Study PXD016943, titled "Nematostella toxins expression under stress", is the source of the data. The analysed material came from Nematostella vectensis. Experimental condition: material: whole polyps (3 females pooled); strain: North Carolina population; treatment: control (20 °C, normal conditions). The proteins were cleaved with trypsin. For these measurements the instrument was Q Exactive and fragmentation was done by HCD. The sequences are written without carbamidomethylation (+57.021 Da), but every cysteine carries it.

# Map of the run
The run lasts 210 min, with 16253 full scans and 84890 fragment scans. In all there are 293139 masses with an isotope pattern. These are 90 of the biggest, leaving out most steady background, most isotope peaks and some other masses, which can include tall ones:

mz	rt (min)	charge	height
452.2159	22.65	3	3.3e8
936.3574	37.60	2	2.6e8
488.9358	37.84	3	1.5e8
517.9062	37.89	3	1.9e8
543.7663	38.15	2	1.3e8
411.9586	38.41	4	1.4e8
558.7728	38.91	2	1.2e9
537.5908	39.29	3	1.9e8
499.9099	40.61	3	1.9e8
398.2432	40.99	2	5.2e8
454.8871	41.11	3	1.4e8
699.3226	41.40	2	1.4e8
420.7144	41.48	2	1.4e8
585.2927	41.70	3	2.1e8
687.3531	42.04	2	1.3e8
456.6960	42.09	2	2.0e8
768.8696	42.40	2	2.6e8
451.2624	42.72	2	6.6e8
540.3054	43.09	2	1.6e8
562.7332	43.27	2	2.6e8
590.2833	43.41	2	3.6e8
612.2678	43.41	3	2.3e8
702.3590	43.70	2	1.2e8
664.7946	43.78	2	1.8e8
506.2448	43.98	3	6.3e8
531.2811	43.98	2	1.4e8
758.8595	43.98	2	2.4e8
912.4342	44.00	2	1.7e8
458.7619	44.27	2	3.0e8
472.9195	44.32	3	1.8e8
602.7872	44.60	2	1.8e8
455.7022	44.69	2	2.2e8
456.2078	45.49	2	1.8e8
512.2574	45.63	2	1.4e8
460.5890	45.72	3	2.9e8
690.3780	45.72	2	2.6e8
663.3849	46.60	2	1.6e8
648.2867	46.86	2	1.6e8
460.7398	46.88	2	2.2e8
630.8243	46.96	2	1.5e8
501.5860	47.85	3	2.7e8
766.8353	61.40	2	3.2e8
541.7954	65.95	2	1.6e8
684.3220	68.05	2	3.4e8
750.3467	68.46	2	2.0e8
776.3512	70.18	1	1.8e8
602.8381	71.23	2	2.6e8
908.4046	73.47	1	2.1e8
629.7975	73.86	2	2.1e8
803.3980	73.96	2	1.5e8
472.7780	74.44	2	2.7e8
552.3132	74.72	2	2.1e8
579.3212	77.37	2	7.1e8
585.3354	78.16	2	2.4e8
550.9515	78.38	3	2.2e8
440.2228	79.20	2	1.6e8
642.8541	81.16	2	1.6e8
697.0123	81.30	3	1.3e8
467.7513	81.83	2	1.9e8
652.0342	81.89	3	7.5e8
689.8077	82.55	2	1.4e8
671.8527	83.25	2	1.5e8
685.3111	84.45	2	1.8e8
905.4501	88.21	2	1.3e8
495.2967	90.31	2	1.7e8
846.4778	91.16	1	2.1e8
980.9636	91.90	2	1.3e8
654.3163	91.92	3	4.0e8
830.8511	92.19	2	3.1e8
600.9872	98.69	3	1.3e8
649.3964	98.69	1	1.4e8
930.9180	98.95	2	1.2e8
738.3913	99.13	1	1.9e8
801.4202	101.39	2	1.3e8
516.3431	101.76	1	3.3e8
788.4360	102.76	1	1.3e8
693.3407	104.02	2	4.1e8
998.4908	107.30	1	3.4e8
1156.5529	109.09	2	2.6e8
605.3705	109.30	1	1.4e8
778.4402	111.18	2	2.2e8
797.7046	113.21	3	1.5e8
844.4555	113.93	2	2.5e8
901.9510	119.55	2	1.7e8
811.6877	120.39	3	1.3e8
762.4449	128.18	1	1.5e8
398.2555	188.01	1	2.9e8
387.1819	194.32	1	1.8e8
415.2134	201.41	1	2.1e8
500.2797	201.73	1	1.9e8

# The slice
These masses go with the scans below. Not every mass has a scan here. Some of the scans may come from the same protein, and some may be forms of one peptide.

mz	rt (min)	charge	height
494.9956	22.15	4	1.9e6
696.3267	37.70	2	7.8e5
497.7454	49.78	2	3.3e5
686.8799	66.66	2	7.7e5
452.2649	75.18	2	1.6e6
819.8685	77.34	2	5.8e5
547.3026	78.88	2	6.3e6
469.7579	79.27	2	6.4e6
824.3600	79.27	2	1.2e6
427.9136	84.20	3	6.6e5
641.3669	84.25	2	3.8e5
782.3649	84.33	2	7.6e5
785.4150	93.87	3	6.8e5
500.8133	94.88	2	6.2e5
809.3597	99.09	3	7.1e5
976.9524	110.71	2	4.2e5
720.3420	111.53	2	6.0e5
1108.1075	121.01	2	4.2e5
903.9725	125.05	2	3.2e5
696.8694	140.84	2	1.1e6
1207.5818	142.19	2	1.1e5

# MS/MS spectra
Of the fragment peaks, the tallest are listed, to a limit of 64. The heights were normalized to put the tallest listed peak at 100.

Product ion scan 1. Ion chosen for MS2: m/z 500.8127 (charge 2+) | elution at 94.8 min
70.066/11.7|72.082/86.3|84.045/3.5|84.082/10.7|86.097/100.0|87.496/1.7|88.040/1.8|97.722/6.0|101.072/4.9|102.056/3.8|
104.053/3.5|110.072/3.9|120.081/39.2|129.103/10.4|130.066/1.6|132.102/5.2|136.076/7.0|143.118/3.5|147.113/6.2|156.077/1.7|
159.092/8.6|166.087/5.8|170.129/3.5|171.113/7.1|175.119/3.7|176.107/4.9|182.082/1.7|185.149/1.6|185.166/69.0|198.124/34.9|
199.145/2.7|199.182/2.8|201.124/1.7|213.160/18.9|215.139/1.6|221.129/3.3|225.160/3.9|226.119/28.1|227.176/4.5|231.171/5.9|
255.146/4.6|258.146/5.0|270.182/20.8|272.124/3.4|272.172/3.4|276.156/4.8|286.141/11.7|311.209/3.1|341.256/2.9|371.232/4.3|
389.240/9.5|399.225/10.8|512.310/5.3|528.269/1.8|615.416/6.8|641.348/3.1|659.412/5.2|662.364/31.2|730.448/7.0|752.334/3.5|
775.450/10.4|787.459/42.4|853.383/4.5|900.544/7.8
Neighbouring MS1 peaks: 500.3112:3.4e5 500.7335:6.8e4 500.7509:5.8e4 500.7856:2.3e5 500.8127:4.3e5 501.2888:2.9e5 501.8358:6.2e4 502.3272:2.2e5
Suggested sequence: VLGDILLEK at M+1 (99%)
Fragment annotation: imm(V) 72.08, imm(E-H2O) 84.05, imm(K-NH3) 84.08, imm(L/I) 86.10, imm(D) 88.04, imm(E) 102.06, y1-H2O+ 129.10, int(LG-CO) 143.12, y1+ 147.11, int(LG) 171.11, a2+ 185.17, int(IL-CO) 199.18, b2+ 213.16, int(IL) 227.18, y2-H2O+ 258.15, b3+ 270.18, y2+ 276.16, int(LGD) 286.14, y3-H2O+ 371.23, y3+ 389.24, int(LGDI) 399.23, y5+ 615.42, y7+ 787.46, y8+ 900.54

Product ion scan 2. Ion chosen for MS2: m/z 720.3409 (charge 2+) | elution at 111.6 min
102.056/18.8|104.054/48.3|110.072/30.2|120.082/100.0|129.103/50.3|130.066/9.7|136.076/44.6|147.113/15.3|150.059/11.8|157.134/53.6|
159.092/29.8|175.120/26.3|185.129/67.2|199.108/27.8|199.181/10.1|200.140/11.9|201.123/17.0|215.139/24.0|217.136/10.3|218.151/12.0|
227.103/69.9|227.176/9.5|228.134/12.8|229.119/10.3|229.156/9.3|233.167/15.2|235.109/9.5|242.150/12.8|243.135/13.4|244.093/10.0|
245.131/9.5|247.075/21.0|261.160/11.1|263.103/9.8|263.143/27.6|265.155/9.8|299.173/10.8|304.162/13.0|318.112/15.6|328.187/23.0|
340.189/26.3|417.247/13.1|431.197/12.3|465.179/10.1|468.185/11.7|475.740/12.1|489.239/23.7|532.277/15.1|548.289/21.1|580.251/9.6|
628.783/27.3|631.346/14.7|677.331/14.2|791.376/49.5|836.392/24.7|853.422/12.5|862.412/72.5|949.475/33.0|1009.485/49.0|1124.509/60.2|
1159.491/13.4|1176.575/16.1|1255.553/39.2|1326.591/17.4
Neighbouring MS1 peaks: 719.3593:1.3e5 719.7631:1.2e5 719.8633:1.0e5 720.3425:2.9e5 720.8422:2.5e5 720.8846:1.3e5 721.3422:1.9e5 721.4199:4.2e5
Suggested sequence: LAMDFANEMLER (99%)
Fragment annotation: imm(E) 102.06, imm(M) 104.05, imm(F) 120.08, a2+ 157.13, y1+ 175.12, b2+ 185.13, int(LE-CO) 215.14, int(ML-CO) 217.14, int(DF-CO) 235.11, int(LE) 243.14, int(NE) 244.09, int(ML) 245.13, int(MD) 247.08, int(DF) 263.10, y2+ 304.16, int(AMD) 318.11, y3+ 417.25, b4+ 431.20, int(AMDF) 465.18, y4+ 548.29, y5+ 677.33, y6+ 791.38, y7+ 862.41, y8+ 1009.49, y9+ 1124.51, y10+ 1255.55, y11+ 1326.59

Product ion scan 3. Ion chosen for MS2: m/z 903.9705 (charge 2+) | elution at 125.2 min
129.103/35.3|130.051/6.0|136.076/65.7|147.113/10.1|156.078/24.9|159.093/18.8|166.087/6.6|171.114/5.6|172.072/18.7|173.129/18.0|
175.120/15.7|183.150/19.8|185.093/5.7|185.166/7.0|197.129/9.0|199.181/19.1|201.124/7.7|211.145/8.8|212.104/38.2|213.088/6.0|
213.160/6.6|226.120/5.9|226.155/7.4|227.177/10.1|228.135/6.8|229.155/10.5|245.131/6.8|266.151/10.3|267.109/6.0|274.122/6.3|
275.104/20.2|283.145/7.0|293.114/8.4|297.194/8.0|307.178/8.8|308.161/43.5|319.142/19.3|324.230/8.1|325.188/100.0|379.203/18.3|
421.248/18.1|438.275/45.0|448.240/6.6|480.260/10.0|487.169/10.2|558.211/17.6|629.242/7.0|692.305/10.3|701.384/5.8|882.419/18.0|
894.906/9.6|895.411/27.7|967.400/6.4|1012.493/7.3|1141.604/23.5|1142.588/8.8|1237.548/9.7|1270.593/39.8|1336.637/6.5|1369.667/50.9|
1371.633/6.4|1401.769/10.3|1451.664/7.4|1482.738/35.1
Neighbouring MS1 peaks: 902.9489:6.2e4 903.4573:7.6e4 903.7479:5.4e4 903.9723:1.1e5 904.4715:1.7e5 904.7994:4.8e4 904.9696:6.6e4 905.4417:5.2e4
Suggested sequence: NPILVEEEDYLLTMK (99%)
Fragment annotation: y1-H2O+ 129.10, imm(Y) 136.08, y1+ 147.11, int(PI-CO) 183.15, int(LV-CO) 185.17, int(IL-CO) 199.18, int(PI) 211.15, b2+ 212.10, int(LV) 213.16, int(IL) 227.18, a3+ 297.19, b3-H2O+ 307.18, b3-NH3+ 308.16, int(PIL) 324.23, b3+ 325.19, y3+ 379.20, b4-NH3+ 421.25, b4+ 438.28, y8+ 1012.49, y10+ 1270.59, y11+ 1369.67, y12+ 1482.74

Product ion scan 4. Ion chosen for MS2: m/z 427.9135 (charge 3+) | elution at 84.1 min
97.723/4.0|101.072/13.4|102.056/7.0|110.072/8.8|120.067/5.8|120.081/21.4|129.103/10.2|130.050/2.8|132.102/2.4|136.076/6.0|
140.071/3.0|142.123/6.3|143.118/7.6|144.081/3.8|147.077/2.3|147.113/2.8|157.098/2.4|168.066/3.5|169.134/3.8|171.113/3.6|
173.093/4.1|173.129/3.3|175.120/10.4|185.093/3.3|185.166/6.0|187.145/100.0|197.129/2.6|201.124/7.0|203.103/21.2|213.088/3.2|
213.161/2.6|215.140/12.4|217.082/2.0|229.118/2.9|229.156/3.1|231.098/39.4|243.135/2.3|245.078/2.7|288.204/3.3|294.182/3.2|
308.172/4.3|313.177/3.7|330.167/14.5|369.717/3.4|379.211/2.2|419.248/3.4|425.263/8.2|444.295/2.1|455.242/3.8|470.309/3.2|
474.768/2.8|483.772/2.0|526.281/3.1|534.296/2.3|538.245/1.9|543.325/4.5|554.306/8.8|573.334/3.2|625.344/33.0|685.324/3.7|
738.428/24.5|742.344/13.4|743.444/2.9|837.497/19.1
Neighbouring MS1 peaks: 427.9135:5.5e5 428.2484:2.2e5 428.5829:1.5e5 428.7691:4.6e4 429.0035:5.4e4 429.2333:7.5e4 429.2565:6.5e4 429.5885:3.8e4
Suggested sequence: TITEVIAEHIR (99%)
Fragment annotation: imm(E) 102.06, imm(H) 110.07, y1+ 175.12, int(VI-CO) 185.17, a2+ 187.15, b2-H2O+ 197.13, int(EV-CO) 201.12, int(TE-CO) 203.10, int(TE-H2O) 213.09, int(VI) 213.16, b2+ 215.14, int(EV) 229.12, int(TE) 231.10, y2+ 288.20, y5++ 313.18, int(TEV) 330.17, y6++ 369.72, y7++ 419.25, y3+ 425.26, y8-H2O++ 474.77, y8++ 483.77, y9++ 534.30, y4+ 554.31, y5+ 625.34, y6+ 738.43, y7+ 837.50

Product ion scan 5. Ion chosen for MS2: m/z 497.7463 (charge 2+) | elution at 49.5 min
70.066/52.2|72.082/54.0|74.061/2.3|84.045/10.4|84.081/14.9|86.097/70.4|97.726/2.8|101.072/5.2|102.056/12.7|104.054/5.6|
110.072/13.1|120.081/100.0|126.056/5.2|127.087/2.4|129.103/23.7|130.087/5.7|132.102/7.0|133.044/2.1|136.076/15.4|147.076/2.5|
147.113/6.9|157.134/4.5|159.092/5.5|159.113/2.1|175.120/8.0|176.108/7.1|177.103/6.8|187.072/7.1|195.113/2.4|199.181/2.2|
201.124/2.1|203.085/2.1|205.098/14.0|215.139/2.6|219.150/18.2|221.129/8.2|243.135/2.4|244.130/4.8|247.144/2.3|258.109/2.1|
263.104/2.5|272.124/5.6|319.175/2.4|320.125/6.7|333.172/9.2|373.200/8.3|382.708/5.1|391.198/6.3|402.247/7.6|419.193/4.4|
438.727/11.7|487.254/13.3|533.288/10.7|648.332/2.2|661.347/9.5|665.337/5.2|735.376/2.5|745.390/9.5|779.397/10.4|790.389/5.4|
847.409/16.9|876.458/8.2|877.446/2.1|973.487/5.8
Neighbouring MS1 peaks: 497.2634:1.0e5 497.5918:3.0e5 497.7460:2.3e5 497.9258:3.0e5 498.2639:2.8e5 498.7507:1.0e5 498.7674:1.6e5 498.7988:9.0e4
Suggested sequence: FGEQMNIR (99%)
Fragment annotation: imm(E-H2O) 84.05, imm(L/I) 86.10, imm(Q) 101.07, imm(E) 102.06, imm(M) 104.05, imm(F) 120.08, y1+ 175.12, a2+ 177.10, b2+ 205.10, y3+ 402.25, y4+ 533.29, y5+ 661.35, y6+ 790.39, y7+ 847.41

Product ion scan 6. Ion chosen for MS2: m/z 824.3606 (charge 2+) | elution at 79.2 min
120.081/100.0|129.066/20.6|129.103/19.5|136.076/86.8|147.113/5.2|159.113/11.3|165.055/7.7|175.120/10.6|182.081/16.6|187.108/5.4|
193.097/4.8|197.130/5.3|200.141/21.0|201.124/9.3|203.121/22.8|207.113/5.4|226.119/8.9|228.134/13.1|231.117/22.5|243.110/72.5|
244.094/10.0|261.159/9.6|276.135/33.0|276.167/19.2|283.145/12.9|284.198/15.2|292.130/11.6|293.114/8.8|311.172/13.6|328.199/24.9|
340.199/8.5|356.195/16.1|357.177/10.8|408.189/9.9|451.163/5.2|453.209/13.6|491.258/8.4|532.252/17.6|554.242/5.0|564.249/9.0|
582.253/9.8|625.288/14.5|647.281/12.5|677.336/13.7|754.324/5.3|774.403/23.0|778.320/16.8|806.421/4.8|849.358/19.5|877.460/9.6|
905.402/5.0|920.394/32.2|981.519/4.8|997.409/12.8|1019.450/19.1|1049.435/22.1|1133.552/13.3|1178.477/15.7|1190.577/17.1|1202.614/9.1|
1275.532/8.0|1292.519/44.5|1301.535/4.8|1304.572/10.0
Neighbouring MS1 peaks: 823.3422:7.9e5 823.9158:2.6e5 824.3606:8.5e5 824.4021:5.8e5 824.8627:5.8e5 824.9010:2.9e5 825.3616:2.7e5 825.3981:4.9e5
Suggested sequence: GANINEEAAMDHVGGY (99%)
Fragment annotation: b2+ 129.07, imm(Y) 136.08, y1+ 182.08, b3+ 243.11, a4+ 328.20, b4+ 356.20, int(INE) 357.18, b5-NH3+ 453.21, y5+ 532.25, b6-NH3+ 582.25, y6+ 647.28, y7+ 778.32, y8+ 849.36, y9+ 920.39, y10+ 1049.44, y11+ 1178.48, y12+ 1292.52

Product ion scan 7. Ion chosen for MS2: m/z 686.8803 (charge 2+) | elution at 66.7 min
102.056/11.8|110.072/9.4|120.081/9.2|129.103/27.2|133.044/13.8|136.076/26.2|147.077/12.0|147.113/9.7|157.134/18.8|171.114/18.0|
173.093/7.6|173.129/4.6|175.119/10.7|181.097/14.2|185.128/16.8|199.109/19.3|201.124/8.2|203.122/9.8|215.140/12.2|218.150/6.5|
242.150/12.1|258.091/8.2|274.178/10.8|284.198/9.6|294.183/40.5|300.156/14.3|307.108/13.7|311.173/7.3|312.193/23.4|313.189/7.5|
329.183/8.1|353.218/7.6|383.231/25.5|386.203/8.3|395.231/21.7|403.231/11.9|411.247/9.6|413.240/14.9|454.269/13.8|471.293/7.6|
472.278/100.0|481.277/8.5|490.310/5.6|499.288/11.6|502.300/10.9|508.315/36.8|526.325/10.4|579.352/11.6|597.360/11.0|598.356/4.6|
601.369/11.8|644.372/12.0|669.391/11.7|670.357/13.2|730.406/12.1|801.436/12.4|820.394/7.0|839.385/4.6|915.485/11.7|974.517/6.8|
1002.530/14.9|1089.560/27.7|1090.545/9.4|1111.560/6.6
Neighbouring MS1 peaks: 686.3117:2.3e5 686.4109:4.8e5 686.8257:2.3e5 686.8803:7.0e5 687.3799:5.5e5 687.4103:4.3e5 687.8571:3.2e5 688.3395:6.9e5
Suggested sequence: LGLSSNAEVVNAAK (99%)
Fragment annotation: imm(E) 102.06, y1-H2O+ 129.10, y1+ 147.11, b2+ 171.11, y2-NH3+ 201.12, y2+ 218.15, b3+ 284.20, b4-H2O+ 353.22, y4-NH3+ 386.20, y4+ 403.23, y5+ 502.30, y6+ 601.37, y7+ 730.41, y8+ 801.44, y9+ 915.49, y10+ 1002.53, y11+ 1089.56

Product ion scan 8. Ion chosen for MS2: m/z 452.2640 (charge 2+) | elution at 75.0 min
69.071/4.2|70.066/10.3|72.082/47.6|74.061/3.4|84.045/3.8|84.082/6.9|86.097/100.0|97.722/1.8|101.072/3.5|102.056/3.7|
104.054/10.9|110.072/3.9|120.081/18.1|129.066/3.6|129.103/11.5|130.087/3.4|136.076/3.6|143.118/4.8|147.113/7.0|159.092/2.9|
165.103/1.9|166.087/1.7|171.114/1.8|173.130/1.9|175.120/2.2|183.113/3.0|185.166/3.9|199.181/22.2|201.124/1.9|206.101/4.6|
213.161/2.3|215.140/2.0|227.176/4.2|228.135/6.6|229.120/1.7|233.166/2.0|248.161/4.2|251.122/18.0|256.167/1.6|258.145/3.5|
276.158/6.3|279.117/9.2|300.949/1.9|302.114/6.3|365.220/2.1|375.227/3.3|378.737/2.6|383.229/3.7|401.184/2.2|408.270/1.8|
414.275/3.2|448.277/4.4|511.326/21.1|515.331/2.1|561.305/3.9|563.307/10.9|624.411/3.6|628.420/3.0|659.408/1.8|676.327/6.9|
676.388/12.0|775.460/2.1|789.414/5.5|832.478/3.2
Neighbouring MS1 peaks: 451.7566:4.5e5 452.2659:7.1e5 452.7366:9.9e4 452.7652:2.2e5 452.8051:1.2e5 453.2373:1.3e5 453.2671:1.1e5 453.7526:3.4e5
Suggested sequence: AGVLDSLTK (99%)
Fragment annotation: imm(V) 72.08, imm(T) 74.06, imm(K-NH3) 84.08, imm(L/I) 86.10, a2+ 101.07, b2+ 129.07, y1-H2O+ 129.10, y1-NH3+ 130.09, y1+ 147.11, int(SL-CO) 173.13, int(SL-H2O) 183.11, int(VL-CO) 185.17, int(SL) 201.12, int(VL) 213.16, int(LT) 215.14, b3+ 228.14, int(LD) 229.12, y2+ 248.16, y4+ 448.28, y5+ 563.31, y6+ 676.39, y7+ 775.46, y8+ 832.48

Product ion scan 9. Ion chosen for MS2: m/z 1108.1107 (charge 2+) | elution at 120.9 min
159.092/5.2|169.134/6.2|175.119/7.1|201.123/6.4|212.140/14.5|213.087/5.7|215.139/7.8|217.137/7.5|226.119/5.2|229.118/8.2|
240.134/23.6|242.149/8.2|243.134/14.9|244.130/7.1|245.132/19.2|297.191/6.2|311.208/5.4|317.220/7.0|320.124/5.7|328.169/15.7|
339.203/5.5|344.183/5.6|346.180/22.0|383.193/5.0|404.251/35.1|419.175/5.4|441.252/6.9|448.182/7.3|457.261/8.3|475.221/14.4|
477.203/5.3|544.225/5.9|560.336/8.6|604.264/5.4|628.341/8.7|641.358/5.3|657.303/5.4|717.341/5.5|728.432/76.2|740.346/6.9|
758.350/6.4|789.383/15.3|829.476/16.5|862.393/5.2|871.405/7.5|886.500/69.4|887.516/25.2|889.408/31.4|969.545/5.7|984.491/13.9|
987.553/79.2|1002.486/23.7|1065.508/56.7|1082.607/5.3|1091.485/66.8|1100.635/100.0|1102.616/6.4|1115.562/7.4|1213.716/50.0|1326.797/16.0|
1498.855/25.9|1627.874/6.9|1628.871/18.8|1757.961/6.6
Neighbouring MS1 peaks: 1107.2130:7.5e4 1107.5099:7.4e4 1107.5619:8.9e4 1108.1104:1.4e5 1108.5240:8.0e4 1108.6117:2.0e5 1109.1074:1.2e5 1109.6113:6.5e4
Suggested sequence: IMTLEEGDLILTGTPAGVSAVK (99%)
Fragment annotation: int(DL-CO) 201.12, int(TL) 215.14, a2+ 217.14, int(PAG) 226.12, int(DL) 229.12, int(LE) 243.13, int(GVS) 244.13, b2+ 245.13, y3+ 317.22, b3-H2O+ 328.17, int(TLE) 344.18, b3+ 346.18, y4+ 404.25, b4-H2O+ 441.25, int(MTLE) 475.22, y6+ 560.34, b6+ 717.34, y8+ 728.43, y9+ 829.48, y10+ 886.50, b8+ 889.41, y11-H2O+ 969.55, y11+ 987.55, b9+ 1002.49, y12-H2O+ 1082.61, y12+ 1100.64, b10+ 1115.56, y13+ 1213.72, y14+ 1326.80, y16+ 1498.86, y17+ 1627.87

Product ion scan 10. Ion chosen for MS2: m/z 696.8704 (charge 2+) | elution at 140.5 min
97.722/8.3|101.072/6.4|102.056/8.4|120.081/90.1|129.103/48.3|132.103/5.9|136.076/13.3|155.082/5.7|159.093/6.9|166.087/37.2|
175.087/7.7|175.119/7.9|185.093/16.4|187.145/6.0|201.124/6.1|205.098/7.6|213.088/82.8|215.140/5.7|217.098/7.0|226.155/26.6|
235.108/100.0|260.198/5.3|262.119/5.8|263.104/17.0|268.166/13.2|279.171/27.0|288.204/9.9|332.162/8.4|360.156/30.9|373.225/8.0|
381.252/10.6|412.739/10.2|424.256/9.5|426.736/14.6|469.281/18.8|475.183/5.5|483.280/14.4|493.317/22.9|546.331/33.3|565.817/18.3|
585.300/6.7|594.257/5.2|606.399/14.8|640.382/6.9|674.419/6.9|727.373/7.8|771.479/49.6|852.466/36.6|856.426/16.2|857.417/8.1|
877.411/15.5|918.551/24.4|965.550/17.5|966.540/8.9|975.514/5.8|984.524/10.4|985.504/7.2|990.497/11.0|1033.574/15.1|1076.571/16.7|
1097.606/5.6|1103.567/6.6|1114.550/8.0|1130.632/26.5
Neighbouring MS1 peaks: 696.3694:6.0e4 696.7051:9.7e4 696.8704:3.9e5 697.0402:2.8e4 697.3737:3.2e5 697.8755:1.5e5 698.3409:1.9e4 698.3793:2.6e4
Suggested sequence: DFPDFPKPGIIF (99%)
Fragment annotation: imm(F) 120.08, int(PG) 155.08, y1+ 166.09, int(PD-CO) 185.09, int(PD) 213.09, int(PK) 226.16, a2+ 235.11, b2+ 263.10, int(PGI) 268.17, y2+ 279.17, a3+ 332.16, b3+ 360.16, int(FPK) 373.23, int(PGII) 381.25, b4+ 475.18, int(PKPGI) 493.32, y5+ 546.33, y10++ 565.82, int(PKPGII) 606.40, y6+ 674.42, y7+ 771.48, y8+ 918.55, y9+ 1033.57, b10+ 1114.55, y10+ 1130.63

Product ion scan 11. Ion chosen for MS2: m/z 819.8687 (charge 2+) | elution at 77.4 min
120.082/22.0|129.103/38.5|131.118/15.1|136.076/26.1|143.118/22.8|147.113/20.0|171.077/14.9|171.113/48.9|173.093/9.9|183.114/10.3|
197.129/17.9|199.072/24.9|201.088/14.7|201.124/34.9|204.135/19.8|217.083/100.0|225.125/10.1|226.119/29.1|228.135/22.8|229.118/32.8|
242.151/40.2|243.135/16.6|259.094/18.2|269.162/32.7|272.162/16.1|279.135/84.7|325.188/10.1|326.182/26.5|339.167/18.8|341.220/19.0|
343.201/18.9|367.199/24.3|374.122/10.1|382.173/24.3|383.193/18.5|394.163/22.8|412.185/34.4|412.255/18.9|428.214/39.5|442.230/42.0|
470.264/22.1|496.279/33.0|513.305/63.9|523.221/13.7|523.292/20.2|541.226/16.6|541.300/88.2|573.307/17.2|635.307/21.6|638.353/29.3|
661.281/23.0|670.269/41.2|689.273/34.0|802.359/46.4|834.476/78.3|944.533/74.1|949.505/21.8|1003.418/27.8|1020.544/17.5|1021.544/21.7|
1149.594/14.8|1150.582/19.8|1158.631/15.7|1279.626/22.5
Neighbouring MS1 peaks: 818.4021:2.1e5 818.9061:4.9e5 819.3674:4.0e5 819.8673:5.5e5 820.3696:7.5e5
Suggested sequence: LQTYEPQADEEVES at M+1 (60%); something else (40%)
Fragment annotation: imm(Y) 136.08, y2-H2O+ 217.08, b2-NH3+ 225.13, b2+ 242.15, b3-H2O+ 325.19, b3+ 343.20, b5+ 635.31, y6-H2O+ 689.27, y9+ 1003.42

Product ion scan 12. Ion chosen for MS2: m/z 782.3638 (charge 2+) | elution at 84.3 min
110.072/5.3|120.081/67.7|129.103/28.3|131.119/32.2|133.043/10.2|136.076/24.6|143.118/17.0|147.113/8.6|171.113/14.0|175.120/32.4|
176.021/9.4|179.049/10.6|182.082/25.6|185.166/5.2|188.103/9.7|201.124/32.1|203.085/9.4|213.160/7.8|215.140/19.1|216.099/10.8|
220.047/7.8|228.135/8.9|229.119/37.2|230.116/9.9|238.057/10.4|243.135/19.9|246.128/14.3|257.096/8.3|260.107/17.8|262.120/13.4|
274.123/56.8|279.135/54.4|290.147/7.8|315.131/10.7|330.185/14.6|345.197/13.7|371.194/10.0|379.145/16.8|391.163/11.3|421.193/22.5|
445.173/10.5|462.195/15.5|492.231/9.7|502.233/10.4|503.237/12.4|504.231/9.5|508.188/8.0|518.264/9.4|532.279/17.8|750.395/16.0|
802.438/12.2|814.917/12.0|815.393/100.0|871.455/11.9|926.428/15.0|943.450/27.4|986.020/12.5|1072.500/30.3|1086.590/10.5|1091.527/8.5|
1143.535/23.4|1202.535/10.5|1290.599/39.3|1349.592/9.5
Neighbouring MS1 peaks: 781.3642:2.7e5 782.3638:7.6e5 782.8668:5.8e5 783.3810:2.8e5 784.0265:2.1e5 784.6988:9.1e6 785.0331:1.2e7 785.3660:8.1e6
Suggested sequence: LCFAEQPADIEDR (99%)
Fragment annotation: imm(F) 120.08, imm(C(cam)) 133.04, y1+ 175.12, a2+ 246.13, b2+ 274.12, y2+ 290.15, int(CFA) 379.15, b3+ 421.19, b4+ 492.23, int(CFAE) 508.19, y4+ 532.28, y7+ 815.39, y8-NH3+ 926.43, y8+ 943.45, y9+ 1072.50, y10+ 1143.54, y11+ 1290.60

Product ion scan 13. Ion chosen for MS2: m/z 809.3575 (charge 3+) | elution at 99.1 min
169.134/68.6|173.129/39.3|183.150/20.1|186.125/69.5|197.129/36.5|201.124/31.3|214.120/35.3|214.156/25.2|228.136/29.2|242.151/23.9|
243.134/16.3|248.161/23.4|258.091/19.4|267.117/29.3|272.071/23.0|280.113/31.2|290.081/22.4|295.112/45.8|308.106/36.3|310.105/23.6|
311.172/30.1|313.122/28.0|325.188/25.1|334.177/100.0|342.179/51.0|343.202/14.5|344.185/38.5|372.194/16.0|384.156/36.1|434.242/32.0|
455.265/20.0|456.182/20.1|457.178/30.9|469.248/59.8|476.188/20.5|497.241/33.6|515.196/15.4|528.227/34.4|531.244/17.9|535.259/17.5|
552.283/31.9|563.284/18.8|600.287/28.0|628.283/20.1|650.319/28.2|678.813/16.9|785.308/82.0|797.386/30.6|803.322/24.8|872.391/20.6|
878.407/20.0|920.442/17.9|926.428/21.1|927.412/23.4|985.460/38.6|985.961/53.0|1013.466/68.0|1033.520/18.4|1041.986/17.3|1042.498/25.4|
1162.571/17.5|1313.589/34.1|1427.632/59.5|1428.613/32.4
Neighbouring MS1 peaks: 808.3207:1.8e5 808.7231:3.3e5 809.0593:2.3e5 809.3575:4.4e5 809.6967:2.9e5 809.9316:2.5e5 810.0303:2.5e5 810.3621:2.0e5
Suggested sequence: ECGKAPCPVNGGWSEFSEWTK (90%)
Fragment annotation: y2+ 248.16, b2-H2O+ 272.07, b2+ 290.08, int(PVN) 311.17, y3+ 434.24, b5-H2O+ 528.23, y4+ 563.28, y5+ 650.32, b7-H2O+ 785.31, y6+ 797.39, b7+ 803.32, y7+ 926.43, y8+ 1013.47, y11+ 1313.59, y12+ 1427.63

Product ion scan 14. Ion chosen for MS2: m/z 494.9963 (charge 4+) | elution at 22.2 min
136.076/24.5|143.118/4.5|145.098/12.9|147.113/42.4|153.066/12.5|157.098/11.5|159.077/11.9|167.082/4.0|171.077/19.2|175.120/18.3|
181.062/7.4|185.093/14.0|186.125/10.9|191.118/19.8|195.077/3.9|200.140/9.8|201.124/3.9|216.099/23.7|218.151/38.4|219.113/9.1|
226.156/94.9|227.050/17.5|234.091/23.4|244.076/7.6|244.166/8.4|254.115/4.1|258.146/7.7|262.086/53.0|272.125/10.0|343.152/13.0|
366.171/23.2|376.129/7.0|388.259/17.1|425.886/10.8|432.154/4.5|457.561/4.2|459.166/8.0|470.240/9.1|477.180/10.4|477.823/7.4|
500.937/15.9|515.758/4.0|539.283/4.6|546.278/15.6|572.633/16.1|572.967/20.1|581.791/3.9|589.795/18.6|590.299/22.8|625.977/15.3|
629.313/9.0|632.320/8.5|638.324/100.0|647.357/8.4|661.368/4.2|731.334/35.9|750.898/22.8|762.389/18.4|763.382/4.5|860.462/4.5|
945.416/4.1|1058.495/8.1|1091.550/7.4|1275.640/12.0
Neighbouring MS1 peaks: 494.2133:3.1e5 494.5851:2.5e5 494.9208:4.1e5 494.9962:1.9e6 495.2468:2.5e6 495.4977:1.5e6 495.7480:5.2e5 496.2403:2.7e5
Suggested sequence: TCTNPKPSSGGKDCVGIAK (99%)
Fragment annotation: y1+ 147.11, int(VG) 157.10, int(PS-H2O) 167.08, int(PS) 185.09, int(GK) 186.13, y2-H2O+ 200.14, y2-NH3+ 201.12, int(TN) 216.10, y2+ 218.15, int(PK) 226.16, a2+ 234.09, b2-H2O+ 244.08, y5++ 244.17, int(PSS-H2O) 254.12, b2+ 262.09, int(PSS) 272.13, b6-NH3++ 343.15, int(CTN) 376.13, y4+ 388.26, y13+++ 425.89, int(DCVG) 432.15, b4-H2O+ 459.17, b4+ 477.18, y15+++ 500.94, y11++ 546.28, y17+++ 572.63, y17+++ iso1 572.97, y12++ 589.80, y12++ iso1 590.30, y18+++ 625.98, y13-H2O++ 629.31, y13++ 638.32, y6+ 647.36, y15++ 750.90, y7+ 762.39, y11+ 1091.55, y13+ 1275.64

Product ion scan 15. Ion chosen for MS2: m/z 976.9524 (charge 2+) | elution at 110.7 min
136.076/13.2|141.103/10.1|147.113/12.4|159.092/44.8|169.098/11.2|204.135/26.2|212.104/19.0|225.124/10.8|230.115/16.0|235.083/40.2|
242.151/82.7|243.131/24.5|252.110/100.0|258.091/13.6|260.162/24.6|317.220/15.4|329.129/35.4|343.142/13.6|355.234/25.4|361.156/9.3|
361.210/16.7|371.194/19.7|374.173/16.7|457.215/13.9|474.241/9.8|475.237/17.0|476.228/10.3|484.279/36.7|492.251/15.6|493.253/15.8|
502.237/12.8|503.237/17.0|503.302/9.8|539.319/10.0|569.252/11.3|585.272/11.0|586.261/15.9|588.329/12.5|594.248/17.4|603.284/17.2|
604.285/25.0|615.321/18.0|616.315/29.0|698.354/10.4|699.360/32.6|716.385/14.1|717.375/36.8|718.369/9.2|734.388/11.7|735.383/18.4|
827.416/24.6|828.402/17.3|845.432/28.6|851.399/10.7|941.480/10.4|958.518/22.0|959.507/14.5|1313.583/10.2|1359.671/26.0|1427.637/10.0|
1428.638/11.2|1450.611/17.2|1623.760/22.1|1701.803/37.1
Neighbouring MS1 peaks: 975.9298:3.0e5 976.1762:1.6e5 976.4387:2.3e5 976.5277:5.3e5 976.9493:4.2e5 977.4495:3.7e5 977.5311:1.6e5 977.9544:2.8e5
Suggested sequence: APCPVNGGWSEFSEWTK at M+1 (35%); something else (65%)
Fragment annotation: a2+ 141.10, y1+ 147.11, imm(W) 159.09, b2+ 169.10, b3+ 329.13, y11+ 1313.58, y12+ 1427.64, y12+ iso1 1428.64, y14+ 1623.76

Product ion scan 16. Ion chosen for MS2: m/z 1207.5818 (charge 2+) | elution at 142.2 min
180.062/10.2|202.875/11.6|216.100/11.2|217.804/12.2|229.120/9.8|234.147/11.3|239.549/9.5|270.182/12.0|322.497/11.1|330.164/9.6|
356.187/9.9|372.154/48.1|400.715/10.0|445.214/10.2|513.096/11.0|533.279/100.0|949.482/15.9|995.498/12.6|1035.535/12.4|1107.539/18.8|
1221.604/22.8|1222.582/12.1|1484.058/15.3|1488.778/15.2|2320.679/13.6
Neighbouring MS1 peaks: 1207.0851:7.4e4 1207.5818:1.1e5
Suggested sequence: NEQWGLDSFNSVFQNLPMASK at M+2 (60%); something else (40%)
Fragment annotation: a2+ 216.10, int(LD) 229.12, y2+ 234.15, b3+ 372.15, y5+ 533.28, y9+ 1035.54

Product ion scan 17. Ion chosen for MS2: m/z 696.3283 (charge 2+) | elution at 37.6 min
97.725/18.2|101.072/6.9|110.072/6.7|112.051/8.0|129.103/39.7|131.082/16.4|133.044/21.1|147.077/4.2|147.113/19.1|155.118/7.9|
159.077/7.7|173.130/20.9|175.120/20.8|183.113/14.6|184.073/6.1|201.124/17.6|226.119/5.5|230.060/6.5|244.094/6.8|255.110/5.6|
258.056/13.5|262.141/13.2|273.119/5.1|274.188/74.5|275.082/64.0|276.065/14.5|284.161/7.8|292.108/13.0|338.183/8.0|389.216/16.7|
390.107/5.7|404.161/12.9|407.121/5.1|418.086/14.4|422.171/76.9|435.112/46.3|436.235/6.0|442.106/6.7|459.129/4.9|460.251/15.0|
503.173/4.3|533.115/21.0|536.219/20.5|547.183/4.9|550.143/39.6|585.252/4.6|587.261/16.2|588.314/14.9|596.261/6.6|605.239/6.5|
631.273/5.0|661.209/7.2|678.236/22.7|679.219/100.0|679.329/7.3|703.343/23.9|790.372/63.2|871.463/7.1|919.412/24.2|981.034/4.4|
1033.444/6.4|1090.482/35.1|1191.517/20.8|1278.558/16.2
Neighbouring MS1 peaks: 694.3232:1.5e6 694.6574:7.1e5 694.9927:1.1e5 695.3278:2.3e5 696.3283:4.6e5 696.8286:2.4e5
Suggested sequence: ISTGNESDQADVR (99%)
Fragment annotation: imm(Q) 101.07, a2+ 173.13, y1+ 175.12, b2-H2O+ 183.11, b2+ 201.12, int(TGN-H2O) 255.11, int(TGN) 273.12, y2+ 274.19, b3-H2O+ 284.16, y3+ 389.22, y4+ 460.25, b6-NH3+ 585.25, y11-H2O++ 587.26, y5+ 588.31, y11++ 596.26, y12-NH3++ 631.27, y6+ 703.34, y7+ 790.37, y8+ 919.41, y9+ 1033.44, y10+ 1090.48, y11+ 1191.52, y12+ 1278.56

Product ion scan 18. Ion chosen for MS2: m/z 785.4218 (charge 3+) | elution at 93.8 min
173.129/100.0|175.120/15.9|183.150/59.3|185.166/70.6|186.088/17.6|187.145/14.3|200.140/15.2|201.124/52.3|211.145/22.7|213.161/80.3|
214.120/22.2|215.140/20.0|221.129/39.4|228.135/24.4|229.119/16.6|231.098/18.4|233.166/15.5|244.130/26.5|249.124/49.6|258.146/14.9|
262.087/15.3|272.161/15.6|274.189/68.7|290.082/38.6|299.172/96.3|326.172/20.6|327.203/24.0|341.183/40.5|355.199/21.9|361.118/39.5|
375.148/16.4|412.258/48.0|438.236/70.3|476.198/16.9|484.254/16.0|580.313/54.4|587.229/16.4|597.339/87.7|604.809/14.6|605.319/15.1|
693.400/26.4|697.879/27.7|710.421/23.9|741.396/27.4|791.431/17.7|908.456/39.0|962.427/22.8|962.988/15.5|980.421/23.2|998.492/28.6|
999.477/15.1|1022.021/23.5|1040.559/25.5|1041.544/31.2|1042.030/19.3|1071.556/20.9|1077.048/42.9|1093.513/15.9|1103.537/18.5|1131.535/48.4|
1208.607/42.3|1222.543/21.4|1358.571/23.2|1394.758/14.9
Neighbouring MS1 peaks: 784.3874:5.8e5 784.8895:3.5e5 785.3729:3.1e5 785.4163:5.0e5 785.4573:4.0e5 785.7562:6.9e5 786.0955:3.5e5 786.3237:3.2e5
Suggested sequence: VLVNLYEEPEKPHNALDFVK (90%)
Fragment annotation: a2+ 185.17, b2+ 213.16, y12++ 697.88, y15++ 908.46, y17++ 1022.02, y9+ 1040.56, y18++ 1071.56, y12+ 1394.76

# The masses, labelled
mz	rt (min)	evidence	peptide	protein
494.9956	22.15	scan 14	TCTNPKPSSGGKDCVGIAK	Uncharacterized protein (A7SBG8)
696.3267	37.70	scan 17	ISTGNESDQADVR	CHAT domain-containing protein (A7T5N6)
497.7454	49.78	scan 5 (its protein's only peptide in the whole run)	FGEQMNIR	Ras-related protein Rab-35 (A7RV85) (rests on one peptide)
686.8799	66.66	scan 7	LGLSSNAEVVNAAK	Aminotransferase class I/classII large domain-containing protein (A7SCT4)
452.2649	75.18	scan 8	AGVLDSLTK	c-Myc-binding protein (A7S2N6)
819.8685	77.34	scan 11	LQTYEPQADEEVES at M+1 (uncertain)	c-Myc-binding protein (A7S2N6), if the peptide is right
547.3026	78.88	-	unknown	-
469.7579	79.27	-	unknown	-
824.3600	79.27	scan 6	GANINEEAAMDHVGGY	Oxaloacetate tautomerase FAHD1, mitochondrial (A7RIB8)
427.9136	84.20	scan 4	TITEVIAEHIR	Adenine phosphoribosyltransferase (A7STC7)
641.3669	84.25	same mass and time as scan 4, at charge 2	TITEVIAEHIR	Adenine phosphoribosyltransferase (A7STC7)
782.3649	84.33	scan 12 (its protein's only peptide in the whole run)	LCFAEQPADIEDR	Hsp70-binding protein 1 (A7SHD1) (rests on one peptide)
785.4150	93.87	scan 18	VLVNLYEEPEKPHNALDFVK	c-Myc-binding protein (A7S2N6)
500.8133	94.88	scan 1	VLGDILLEK at M+1	CHAT domain-containing protein (A7T5N6)
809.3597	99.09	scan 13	ECGKAPCPVNGGWSEFSEWTK	Uncharacterized protein (A7SBG8)
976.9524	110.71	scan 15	APCPVNGGWSEFSEWTK at M+1 (only a guess)	Uncharacterized protein (A7SBG8), if the peptide is right
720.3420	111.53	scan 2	LAMDFANEMLER	Aminotransferase class I/classII large domain-containing protein (A7SCT4)
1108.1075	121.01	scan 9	IMTLEEGDLILTGTPAGVSAVK	Oxaloacetate tautomerase FAHD1, mitochondrial (A7RIB8)
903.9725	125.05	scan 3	NPILVEEEDYLLTMK	CHAT domain-containing protein (A7T5N6)
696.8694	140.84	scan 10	DFPDFPKPGIIF	Adenine phosphoribosyltransferase (A7STC7)
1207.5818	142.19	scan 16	NEQWGLDSFNSVFQNLPMASK at M+2 (uncertain)	CHAT domain-containing protein (A7T5N6), if the peptide is right

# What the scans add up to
- Scans 1, 3 and 17: 3 peptides of CHAT domain-containing protein (NEMVEDRAFT_v1g222670, A7T5N6). These scans cover residues 43-55, 910-918 and 1334-1348 of its 1459 residues. Scan 16 may belong here too.
- Scans 2 and 7: 2 peptides of Aminotransferase class I/classII large domain-containing protein (NEMVEDRAFT_v1g113623, A7SCT4). These scans cover residues 67-80 and 351-362 of its 412 residues.
- Scans 4 and 10: 2 peptides of Adenine phosphoribosyltransferase (NEMVEDRAFT_v1g193324, A7STC7). These scans cover residues 24-35 and 50-60 of its 186 residues.
- Scans 6 and 9: 2 peptides of Oxaloacetate tautomerase FAHD1, mitochondrial (NEMVEDRAFT_v1g197545, A7RIB8). These scans cover residues 80-95 and 177-198 of its 219 residues.
- Scans 8 and 18: 2 peptides of c-Myc-binding protein (NEMVEDRAFT_v1g236875, A7S2N6). These scans cover residues 22-50 of its 104 residues. Scan 11 may belong here too.
- Scans 13 and 14: 2 peptides of Uncharacterized protein (NEMVEDRAFT_v1g112324, A7SBG8). These scans cover residues 28-46 and 50-70 of its 117 residues. Scan 15 may belong here too.